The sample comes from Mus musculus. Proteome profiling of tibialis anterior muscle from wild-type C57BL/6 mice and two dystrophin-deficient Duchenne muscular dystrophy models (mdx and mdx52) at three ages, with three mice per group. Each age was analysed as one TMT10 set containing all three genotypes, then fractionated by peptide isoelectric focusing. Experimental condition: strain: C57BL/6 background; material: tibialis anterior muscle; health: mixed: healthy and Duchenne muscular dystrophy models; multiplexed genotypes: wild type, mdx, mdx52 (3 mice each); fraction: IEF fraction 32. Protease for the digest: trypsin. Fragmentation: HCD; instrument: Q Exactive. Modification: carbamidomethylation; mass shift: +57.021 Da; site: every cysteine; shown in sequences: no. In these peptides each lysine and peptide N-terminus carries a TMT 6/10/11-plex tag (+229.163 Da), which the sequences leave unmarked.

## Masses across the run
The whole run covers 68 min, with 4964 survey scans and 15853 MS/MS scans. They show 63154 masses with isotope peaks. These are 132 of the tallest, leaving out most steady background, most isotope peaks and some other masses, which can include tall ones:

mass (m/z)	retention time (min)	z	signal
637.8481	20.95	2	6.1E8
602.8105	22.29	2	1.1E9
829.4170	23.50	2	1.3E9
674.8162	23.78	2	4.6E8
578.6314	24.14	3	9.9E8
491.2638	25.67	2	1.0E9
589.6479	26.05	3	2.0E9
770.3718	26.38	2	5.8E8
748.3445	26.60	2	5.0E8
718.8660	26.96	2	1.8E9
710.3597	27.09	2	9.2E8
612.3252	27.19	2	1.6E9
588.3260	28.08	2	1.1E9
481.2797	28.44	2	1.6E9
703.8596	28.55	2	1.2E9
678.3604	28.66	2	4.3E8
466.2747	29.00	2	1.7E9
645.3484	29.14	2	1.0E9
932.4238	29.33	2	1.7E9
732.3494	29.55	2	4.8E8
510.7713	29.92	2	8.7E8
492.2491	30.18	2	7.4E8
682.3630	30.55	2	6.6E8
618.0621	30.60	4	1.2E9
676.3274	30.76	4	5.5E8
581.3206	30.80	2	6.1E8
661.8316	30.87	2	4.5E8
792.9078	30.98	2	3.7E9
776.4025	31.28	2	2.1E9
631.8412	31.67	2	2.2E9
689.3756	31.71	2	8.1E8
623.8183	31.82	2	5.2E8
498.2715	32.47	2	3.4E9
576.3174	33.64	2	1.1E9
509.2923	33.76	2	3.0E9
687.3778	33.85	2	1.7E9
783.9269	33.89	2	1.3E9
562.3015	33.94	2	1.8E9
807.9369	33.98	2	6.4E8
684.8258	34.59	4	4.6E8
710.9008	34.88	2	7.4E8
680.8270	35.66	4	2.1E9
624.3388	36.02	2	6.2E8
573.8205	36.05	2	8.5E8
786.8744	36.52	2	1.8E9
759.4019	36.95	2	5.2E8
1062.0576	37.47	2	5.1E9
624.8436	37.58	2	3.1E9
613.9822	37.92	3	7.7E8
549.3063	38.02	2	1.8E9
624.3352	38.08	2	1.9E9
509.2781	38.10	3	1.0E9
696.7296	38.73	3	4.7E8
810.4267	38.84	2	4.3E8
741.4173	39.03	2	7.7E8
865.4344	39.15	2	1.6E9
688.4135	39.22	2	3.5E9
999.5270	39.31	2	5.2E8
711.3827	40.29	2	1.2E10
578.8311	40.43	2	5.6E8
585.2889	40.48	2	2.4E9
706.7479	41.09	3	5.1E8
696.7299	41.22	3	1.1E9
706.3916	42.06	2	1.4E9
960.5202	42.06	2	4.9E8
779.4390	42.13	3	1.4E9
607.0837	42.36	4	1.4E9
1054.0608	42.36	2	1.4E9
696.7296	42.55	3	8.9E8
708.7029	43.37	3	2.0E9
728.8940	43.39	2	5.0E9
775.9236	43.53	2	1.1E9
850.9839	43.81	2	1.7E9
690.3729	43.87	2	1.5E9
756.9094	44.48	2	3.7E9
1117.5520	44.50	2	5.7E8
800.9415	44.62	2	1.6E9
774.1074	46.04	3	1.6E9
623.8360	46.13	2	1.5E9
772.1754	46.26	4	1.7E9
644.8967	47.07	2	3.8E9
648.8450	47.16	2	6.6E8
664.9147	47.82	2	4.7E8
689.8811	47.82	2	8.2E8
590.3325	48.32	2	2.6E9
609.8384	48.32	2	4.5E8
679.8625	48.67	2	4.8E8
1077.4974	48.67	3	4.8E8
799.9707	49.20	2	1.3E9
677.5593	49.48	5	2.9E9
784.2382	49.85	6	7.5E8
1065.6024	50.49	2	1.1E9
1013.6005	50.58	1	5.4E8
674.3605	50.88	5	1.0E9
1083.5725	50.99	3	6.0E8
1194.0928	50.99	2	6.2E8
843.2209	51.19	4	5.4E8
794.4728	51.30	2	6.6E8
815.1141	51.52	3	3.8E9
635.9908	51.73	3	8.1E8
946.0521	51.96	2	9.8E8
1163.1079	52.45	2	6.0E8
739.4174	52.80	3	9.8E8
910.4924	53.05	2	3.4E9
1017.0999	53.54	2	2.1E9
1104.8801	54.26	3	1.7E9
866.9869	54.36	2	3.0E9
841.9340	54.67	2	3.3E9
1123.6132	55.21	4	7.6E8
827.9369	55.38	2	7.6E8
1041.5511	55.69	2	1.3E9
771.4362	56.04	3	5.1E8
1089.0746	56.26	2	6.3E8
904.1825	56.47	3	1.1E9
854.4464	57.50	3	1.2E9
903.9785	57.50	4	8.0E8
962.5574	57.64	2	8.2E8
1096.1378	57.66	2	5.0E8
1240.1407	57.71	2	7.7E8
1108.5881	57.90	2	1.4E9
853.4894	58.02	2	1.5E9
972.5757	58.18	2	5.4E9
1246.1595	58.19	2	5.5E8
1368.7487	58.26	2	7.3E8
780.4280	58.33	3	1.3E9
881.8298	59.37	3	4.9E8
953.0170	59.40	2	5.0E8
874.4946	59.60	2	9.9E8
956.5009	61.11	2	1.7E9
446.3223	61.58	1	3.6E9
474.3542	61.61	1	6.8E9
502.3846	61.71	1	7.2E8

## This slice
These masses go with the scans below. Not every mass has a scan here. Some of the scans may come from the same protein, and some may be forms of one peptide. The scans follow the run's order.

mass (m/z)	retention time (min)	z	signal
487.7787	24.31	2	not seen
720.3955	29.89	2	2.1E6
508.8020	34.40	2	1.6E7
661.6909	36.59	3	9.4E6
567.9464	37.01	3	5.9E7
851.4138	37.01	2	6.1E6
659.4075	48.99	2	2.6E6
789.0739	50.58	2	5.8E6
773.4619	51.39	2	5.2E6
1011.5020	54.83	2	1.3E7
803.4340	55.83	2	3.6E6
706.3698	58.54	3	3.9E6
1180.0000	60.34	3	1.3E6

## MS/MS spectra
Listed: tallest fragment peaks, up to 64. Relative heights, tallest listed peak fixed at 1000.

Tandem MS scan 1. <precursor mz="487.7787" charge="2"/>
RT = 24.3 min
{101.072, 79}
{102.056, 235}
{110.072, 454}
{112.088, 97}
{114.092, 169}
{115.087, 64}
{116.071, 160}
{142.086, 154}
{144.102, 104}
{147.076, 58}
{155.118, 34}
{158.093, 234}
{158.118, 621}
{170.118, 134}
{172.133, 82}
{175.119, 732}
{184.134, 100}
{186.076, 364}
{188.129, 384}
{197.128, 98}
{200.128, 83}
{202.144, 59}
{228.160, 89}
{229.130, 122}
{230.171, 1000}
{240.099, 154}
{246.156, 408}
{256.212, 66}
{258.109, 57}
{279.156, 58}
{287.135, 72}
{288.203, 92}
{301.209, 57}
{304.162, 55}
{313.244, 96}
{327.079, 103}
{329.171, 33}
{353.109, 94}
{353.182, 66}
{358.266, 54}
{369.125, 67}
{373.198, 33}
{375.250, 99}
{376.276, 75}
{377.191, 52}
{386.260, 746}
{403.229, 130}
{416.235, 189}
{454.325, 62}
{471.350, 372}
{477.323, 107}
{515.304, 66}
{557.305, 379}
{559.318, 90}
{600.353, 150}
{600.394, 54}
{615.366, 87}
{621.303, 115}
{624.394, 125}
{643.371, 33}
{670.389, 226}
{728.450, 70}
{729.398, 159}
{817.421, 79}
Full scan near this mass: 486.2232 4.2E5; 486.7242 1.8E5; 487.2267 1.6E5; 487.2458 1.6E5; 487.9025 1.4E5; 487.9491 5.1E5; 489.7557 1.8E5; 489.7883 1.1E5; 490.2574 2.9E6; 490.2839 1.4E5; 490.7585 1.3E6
Hits: {"ADALEAR": "moderate"}
Annotated peaks:
102.056: imm E
112.088: imm R-NH3
158.093: y1-NH3
175.119: y1
229.130: y2-NH3
230.171: intact tag
246.156: y2
301.209: b1
416.235: b2
559.318: y5
600.353: b4
729.398: b5

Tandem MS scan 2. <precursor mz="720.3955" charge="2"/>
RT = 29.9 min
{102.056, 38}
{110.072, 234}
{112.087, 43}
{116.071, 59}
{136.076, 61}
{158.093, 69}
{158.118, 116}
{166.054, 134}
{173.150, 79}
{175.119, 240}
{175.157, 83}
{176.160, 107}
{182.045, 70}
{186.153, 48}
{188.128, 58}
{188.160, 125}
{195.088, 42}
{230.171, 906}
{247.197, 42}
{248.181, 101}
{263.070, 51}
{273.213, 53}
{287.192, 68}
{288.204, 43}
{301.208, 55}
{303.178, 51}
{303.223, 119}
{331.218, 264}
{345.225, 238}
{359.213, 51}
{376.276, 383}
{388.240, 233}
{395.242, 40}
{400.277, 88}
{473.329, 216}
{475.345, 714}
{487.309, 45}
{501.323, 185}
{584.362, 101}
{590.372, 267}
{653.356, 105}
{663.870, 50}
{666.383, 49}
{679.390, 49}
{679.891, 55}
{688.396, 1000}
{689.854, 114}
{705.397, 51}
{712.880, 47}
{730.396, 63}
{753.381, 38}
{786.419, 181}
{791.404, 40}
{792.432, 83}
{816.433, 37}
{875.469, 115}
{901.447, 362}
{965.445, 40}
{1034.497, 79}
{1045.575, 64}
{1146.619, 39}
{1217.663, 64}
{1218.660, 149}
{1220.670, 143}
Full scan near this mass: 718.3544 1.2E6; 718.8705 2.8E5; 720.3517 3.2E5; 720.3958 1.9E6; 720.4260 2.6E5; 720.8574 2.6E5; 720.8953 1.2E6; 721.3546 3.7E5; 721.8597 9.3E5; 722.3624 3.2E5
Hits: {"TGLM(ox)SDDVK": "very high"}
Annotated peaks:
230.171: intact tag
303.223: a1
331.218: b1
376.276: y1
388.240: b2
473.329: a3
475.345: y2
501.323: b3
584.362: b4-CH4SO
590.372: y3
688.396: prec-CH4SO 2+
705.397: y4
786.419: b6-CH4SO
792.432: y5
875.469: y6-CH4SO
901.447: b7-CH4SO
965.445: b7
1045.575: y8-CH4SO

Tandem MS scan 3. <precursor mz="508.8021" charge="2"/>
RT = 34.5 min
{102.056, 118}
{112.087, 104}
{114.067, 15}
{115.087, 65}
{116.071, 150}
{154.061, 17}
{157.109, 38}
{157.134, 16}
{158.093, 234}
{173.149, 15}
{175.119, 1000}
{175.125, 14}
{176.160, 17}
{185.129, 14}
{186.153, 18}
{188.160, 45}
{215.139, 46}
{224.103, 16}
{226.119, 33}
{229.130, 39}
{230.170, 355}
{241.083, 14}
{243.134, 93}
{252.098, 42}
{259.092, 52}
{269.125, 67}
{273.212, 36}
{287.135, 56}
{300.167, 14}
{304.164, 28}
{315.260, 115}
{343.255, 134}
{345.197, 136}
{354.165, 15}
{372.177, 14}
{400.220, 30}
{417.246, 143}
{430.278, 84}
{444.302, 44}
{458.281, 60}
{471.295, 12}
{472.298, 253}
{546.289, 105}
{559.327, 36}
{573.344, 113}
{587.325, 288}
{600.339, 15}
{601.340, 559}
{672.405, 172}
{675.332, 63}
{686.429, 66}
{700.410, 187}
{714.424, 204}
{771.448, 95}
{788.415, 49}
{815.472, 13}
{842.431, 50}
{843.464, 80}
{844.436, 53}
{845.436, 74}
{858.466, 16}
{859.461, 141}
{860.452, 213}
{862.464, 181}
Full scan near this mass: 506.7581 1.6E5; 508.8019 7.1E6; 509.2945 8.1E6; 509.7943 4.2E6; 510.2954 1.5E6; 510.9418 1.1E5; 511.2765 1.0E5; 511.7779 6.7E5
Hits: {"DLELAAR": "very high"}
Annotated peaks:
102.056: imm E
112.087: imm R-NH3
157.109: y1-H2O
158.093: y1-NH3
175.119: y1
229.130: y2-NH3
230.170: intact tag
300.167: y3-NH3
345.197: b1
430.278: y4
458.281: b2
587.325: b3
672.405: y6
700.410: b4
771.448: b5

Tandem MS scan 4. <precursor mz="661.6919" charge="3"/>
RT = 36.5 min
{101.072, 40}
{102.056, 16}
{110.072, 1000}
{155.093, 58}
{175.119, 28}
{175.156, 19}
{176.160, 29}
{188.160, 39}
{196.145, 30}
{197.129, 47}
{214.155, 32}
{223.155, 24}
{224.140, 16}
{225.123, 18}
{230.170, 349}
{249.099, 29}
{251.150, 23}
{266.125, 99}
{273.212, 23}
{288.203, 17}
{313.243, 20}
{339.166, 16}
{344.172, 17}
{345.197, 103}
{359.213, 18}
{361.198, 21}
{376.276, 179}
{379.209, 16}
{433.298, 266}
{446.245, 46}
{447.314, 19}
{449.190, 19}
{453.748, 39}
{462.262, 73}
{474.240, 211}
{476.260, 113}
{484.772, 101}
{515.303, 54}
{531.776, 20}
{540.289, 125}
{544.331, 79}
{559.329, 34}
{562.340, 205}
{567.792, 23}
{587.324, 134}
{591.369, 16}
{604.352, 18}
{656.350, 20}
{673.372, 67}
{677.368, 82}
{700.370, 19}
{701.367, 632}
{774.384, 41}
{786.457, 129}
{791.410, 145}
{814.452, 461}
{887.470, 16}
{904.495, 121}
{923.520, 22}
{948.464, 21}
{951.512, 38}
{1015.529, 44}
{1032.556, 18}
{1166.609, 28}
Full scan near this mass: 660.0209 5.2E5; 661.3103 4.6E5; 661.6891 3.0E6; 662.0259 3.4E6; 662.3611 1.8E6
Hits: {"DEINLHQLNDEGK": "very high"}
Annotated peaks:
101.072: imm Q
102.056: imm E
110.072: imm H
223.155: int(LH-CO)
230.170: intact tag
251.150: int(LH)
266.125: int(HQ)
345.197: b1
376.276: y1
379.209: int(LHQ)
433.298: y2
446.245: a2
474.240: b2
476.260: b6 2+
531.776: b7-NH3 2+
540.289: b7 2+
544.331: y3-H2O
559.329: a3
562.340: y3
587.324: b3
673.372: a4
677.368: y4
701.367: b4
774.384: y5-NH3
786.457: a5
791.410: y5
814.452: b5
887.470: y6-NH3
904.495: y6
923.520: a6
951.512: b6
1015.529: y7-NH3
1032.556: y7

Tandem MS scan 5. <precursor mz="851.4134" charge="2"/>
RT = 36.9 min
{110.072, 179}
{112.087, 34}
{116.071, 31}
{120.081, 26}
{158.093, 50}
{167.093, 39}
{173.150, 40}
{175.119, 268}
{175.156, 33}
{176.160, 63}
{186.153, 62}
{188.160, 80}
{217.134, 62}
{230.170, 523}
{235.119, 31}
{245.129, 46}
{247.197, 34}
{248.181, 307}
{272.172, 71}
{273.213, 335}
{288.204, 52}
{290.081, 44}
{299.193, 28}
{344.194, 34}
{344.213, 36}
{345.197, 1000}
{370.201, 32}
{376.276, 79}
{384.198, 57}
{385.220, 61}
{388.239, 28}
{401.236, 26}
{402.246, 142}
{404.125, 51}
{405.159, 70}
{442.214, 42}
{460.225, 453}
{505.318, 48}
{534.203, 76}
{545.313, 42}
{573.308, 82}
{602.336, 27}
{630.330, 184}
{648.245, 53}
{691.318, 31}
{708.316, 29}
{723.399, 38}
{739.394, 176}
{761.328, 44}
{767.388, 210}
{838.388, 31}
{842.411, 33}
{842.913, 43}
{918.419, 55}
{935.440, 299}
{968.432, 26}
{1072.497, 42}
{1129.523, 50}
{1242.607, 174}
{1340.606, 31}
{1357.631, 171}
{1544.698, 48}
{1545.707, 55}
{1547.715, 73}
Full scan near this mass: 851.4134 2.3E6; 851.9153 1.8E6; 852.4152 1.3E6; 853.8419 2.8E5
Hits: {"N(deam)DLGHPFCENLR": "very high"}
Annotated peaks:
110.072: imm H
112.087: imm R-NH3
120.081: imm F
158.093: y1-NH3
175.119: y1
217.134: int(PF-CO)
230.170: intact tag
235.119: int(HP)
245.129: int(PF)
288.204: y2
290.081: int(CE)
345.197: b1
385.220: y3-NH3
402.246: y3
404.125: int(CEN)
405.159: int(PFC)
442.214: b2-H2O
460.225: b2
534.203: int(PFCE)
545.313: a3
573.308: b3
602.336: a4
630.330: b4
648.245: int(PFCEN)
691.318: y5
739.394: a5
761.328: int(PFCENL)
767.388: b5
838.388: y6
842.411: prec-H2O 2+
842.913: prec-H2O 2+ isotope
918.419: y7-NH3
935.440: y7
1072.497: y8
1129.523: y9
1242.607: y10
1340.606: y11-NH3
1357.631: y11

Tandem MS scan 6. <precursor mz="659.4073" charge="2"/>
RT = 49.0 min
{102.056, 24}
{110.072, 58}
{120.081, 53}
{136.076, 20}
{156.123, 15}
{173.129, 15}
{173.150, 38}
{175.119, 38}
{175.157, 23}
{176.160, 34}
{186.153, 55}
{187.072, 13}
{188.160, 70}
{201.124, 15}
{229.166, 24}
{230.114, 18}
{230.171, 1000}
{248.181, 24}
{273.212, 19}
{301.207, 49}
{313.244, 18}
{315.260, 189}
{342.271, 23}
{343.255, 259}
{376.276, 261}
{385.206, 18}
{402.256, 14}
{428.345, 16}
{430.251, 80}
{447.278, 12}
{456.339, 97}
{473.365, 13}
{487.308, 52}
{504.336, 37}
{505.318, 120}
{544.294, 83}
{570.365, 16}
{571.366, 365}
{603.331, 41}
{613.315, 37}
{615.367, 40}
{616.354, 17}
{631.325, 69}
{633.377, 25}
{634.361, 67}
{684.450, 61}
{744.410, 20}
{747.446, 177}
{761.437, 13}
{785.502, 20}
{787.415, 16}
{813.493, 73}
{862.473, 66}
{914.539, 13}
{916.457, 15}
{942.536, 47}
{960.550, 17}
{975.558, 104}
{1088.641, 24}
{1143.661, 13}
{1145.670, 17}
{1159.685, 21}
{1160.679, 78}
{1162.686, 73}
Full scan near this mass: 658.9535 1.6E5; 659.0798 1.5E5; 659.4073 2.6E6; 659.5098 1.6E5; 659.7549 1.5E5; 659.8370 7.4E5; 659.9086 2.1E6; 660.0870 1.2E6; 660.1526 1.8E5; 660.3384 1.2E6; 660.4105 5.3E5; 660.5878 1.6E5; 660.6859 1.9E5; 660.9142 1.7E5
Hits: {"ILDLEEK": "very high"}
Annotated peaks:
102.056: imm E
230.171: intact tag
315.260: a1
343.255: b1
376.276: y1
428.345: a2
456.339: b2
487.308: y2-H2O
505.318: y2
571.366: b3
616.354: y3-H2O
634.361: y3
684.450: b4
747.446: y4
785.502: a5
813.493: b5
862.473: y5
914.539: a6
942.536: b6
975.558: y6

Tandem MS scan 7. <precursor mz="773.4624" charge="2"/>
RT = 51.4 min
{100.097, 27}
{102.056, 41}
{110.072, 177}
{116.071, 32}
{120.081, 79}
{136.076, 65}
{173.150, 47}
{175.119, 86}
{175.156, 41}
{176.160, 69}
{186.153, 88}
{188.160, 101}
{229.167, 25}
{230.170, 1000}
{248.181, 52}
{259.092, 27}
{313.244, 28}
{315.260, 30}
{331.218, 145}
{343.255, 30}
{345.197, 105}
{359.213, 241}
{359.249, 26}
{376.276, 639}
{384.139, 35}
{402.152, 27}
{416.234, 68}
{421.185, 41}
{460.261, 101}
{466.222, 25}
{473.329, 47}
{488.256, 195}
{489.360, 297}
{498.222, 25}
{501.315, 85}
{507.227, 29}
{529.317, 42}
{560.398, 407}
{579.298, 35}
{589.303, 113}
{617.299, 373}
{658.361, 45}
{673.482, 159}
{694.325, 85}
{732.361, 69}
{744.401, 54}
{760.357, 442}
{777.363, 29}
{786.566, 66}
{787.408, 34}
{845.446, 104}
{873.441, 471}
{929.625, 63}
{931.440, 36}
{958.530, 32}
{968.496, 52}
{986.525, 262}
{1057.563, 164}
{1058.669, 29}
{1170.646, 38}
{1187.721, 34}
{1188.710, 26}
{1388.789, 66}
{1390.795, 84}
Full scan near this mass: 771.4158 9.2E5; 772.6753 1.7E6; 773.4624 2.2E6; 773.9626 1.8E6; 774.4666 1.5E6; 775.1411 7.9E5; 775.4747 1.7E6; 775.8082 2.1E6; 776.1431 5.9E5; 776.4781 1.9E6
Hits: {"EEEE(me)LIALK": "high"}
Annotated peaks:
102.056: imm E
230.170: intact tag
259.092: int(EE)
331.218: a1
359.213: b1
359.249: y1-NH3
376.276: y1
384.139: int(EEE(me)-H2O)
402.152: int(EEE(me))
460.261: a2
488.256: b2
489.360: y2
560.398: y3
589.303: a3
617.299: b3
673.482: y4
732.361: a4
760.357: b4
786.566: y5
845.446: a5
873.441: b5
929.625: y6
958.530: a6
986.525: b6
1057.563: b7
1058.669: y7
1170.646: b8

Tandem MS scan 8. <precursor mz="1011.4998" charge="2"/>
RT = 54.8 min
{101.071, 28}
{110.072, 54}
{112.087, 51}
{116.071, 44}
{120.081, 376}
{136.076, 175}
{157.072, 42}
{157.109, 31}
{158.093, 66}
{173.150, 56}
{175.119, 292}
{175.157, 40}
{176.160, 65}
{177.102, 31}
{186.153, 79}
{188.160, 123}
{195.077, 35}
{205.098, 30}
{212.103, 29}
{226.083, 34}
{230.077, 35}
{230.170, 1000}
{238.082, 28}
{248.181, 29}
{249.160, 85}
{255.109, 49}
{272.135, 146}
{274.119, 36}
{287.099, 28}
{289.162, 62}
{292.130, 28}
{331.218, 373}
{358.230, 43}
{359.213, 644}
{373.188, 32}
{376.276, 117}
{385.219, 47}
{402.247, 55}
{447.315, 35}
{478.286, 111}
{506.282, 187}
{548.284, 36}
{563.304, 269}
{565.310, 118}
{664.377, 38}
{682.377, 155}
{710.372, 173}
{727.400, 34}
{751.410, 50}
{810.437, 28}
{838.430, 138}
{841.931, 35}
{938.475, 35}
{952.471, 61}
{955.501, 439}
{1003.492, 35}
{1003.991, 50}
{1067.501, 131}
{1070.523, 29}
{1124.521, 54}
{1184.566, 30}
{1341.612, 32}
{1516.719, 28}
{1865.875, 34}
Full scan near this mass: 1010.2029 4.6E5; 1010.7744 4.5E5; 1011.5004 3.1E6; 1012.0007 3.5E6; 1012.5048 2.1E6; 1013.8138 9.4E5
Hits: {"EFGFQNN(deam)GFSVYINR": "very high"}
Annotated peaks:
101.071: imm Q
112.087: imm R-NH3
120.081: imm F
136.076: imm Y
157.109: y1-H2O
158.093: y1-NH3
175.119: y1
177.102: int(FG-CO)
205.098: int(FG)
230.077: int(NN(deam))
230.170: intact tag
272.135: y2-NH3
274.119: int(GFS-H2O)
287.099: int(NN(deam)G)
289.162: y2
292.130: int(GFS)
331.218: a1
359.213: b1
385.219: y3-NH3
402.247: y3
478.286: a2
506.282: b2
548.284: y4-NH3
563.304: b3
565.310: y4
664.377: y5
682.377: a4
710.372: b4
751.410: y6
810.437: a5
838.430: b5
938.475: y8-NH3
952.471: b6
955.501: y8
1067.501: b7
1070.523: y9
1124.521: b8
1184.566: y10
1516.719: y13

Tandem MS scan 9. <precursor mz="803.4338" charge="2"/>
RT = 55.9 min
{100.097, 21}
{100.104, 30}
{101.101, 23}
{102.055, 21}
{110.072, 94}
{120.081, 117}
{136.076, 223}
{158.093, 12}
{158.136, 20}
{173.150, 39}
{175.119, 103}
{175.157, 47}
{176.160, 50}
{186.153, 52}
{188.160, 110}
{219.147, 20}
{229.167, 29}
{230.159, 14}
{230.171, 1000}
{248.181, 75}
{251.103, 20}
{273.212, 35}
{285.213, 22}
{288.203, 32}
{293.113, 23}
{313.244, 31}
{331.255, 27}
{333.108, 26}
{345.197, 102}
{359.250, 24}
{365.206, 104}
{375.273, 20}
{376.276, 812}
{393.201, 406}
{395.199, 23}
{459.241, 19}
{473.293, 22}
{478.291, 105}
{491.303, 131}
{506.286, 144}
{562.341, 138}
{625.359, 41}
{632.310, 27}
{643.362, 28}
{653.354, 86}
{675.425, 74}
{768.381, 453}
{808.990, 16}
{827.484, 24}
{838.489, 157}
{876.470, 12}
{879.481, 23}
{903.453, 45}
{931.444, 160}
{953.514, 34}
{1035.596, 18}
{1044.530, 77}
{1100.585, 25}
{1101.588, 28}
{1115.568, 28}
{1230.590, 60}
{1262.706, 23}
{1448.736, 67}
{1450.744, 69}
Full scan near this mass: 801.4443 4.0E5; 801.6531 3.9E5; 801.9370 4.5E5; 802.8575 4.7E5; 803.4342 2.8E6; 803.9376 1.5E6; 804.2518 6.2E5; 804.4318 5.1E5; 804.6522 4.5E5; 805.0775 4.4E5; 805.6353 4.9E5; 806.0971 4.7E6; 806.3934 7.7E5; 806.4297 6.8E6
Hits: {"M(diox)LFDYLADK": "high"}
Annotated peaks:
120.081: imm F
136.076: imm Y
230.171: intact tag
359.250: y1-NH3
365.206: a1
376.276: y1
393.201: b1
473.293: y2-H2O
478.291: a2
491.303: y2
506.286: b2
562.341: y3
625.359: a3
653.354: b3
675.425: y4
768.381: b4
838.489: y5
903.453: a5
931.444: b5
953.514: y6
1044.530: b6
1100.585: y7
1101.588: y7 isotope
1115.568: b7
1230.590: b8

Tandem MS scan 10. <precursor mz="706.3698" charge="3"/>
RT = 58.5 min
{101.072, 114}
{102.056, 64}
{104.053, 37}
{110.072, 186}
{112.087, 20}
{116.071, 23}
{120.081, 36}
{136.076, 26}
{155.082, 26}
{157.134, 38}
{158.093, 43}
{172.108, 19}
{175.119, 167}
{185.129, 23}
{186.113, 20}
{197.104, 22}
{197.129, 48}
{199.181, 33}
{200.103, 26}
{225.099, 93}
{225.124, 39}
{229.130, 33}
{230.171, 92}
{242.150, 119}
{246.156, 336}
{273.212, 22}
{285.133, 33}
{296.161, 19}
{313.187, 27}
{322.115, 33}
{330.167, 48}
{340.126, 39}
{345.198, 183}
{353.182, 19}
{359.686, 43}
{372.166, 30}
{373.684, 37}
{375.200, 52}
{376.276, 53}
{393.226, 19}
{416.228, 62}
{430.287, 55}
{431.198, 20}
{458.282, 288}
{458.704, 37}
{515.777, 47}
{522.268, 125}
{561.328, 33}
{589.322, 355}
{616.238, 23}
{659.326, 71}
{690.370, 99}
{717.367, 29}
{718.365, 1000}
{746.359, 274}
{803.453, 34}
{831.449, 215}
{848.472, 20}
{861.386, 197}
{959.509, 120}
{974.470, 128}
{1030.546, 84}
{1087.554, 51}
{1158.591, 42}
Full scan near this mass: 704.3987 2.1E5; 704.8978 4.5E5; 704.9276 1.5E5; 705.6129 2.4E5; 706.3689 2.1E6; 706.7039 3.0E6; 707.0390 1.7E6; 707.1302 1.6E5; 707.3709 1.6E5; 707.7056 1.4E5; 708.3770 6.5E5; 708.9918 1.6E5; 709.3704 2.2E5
Hits: {"DLMELQALIDSHFEAR": "very high"}
Annotated peaks:
101.072: imm Q
102.056: imm E
104.053: imm M
110.072: imm H
112.087: imm R-NH3
120.081: imm F
157.134: int(AL-CO)
158.093: y1-NH3
172.108: int(QA-CO)
175.119: y1
185.129: int(AL)
197.104: int(SH-CO)
200.103: int(QA)
225.099: int(SH)
229.130: y2-NH3
230.171: intact tag
242.150: int(LQ)
246.156: y2
285.133: int(HF)
313.187: int(LQA)
322.115: int(DSH-H2O)
330.167: y5 2+
340.126: int(DSH)
345.198: b1
372.166: int(SHF)
373.684: y6 2+
375.200: y3
430.287: a2
431.198: y7 2+
458.282: b2
522.268: y4
561.328: a3
589.322: b3
659.326: y5
690.370: a4
718.365: b4
746.359: y6
803.453: a5
831.449: b5
861.386: y7
959.509: b6
974.470: y8
1030.546: b7
1087.554: y9
1158.591: y10

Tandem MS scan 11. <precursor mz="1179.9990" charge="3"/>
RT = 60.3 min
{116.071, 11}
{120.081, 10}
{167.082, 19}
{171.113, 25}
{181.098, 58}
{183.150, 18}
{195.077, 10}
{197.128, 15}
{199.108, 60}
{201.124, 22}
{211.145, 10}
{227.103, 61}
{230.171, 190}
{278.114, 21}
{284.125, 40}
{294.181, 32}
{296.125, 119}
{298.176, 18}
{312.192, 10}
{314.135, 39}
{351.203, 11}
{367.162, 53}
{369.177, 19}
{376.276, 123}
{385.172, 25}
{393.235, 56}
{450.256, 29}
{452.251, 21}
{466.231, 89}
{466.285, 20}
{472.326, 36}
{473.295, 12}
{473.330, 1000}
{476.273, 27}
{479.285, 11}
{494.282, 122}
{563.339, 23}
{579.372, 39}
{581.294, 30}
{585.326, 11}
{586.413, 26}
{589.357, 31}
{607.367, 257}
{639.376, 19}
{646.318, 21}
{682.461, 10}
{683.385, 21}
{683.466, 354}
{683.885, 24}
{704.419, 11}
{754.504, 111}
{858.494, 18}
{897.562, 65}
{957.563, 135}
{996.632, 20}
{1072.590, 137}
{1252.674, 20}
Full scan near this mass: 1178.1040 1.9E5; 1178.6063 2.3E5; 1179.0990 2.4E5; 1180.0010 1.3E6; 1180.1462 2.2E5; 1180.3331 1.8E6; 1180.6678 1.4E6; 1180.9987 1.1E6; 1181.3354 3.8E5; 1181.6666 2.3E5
Hits: {"YTLPPGVDPTLVSSSLSPEGTLTVE(me)APLPK": "low"}
Annotated peaks:
171.113: int(PT-CO)
181.098: int(PT-H2O)
183.150: int(LP-CO)
199.108: int(PT)
201.124: int(SL)
211.145: int(LP)
227.103: int(PE)
230.171: intact tag
284.125: int(PEG)
294.181: int(TLP-H2O)
296.125: int(DPT-H2O)
298.176: int(LSP)
312.192: int(TLP)
314.135: int(DPT)
351.203: int(PPGV)
369.177: int(PGVD)
376.276: y1
385.172: int(PEGT)
393.235: b1
466.231: int(PPGVD)
466.285: a2
473.330: y2
476.273: b2-H2O
494.282: b2
579.372: a3
585.326: int(PTLVSS)
586.413: y3
589.357: b3-H2O
607.367: b3
683.466: y4
704.419: b4
754.504: y5
858.494: b6
897.562: y6
957.563: b7
996.632: y7
1072.590: b8
1252.674: b10-H2O

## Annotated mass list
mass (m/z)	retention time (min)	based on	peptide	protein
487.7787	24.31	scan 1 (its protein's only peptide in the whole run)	ADALEAR (uncertain)	Baz1a, if the peptide is right (rests on one peptide)
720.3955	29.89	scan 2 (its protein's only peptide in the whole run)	TGLM(ox)SDDVK	Herc1 (rests on one peptide)
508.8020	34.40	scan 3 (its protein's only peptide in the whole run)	DLELAAR	Trak1 (rests on one peptide)
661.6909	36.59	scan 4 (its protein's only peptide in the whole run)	DEINLHQLNDEGK	Prune2 (rests on one peptide)
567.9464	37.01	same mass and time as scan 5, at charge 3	N(deam)DLGHPFCENLR	Agl
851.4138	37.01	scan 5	N(deam)DLGHPFCENLR	Agl
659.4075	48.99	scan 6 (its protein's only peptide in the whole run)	ILDLEEK	Itga4 (rests on one peptide)
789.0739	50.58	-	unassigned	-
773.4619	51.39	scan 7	EEEE(me)LIALK	Tnnt3 (or a close relative)
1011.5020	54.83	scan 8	EFGFQNN(deam)GFSVYINR	Nploc4
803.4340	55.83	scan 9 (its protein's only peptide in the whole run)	M(diox)LFDYLADK	Eif3e (rests on one peptide)
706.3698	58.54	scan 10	DLMELQALIDSHFEAR	Tnnt3
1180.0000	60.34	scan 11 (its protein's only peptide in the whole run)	YTLPPGVDPTLVSSSLSPEGTLTVE(me)APLPK (only a guess)	Hspb1, if the peptide is right (rests on one peptide)

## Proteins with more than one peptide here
- Scans 7 and 10: 2 peptides of Troponin T, fast skeletal muscle (Tnnt3, Q9QZ47). These scans cover residues 81-96 and 99-107 of its 272 residues. 1 of the peptides could also come from a close relative.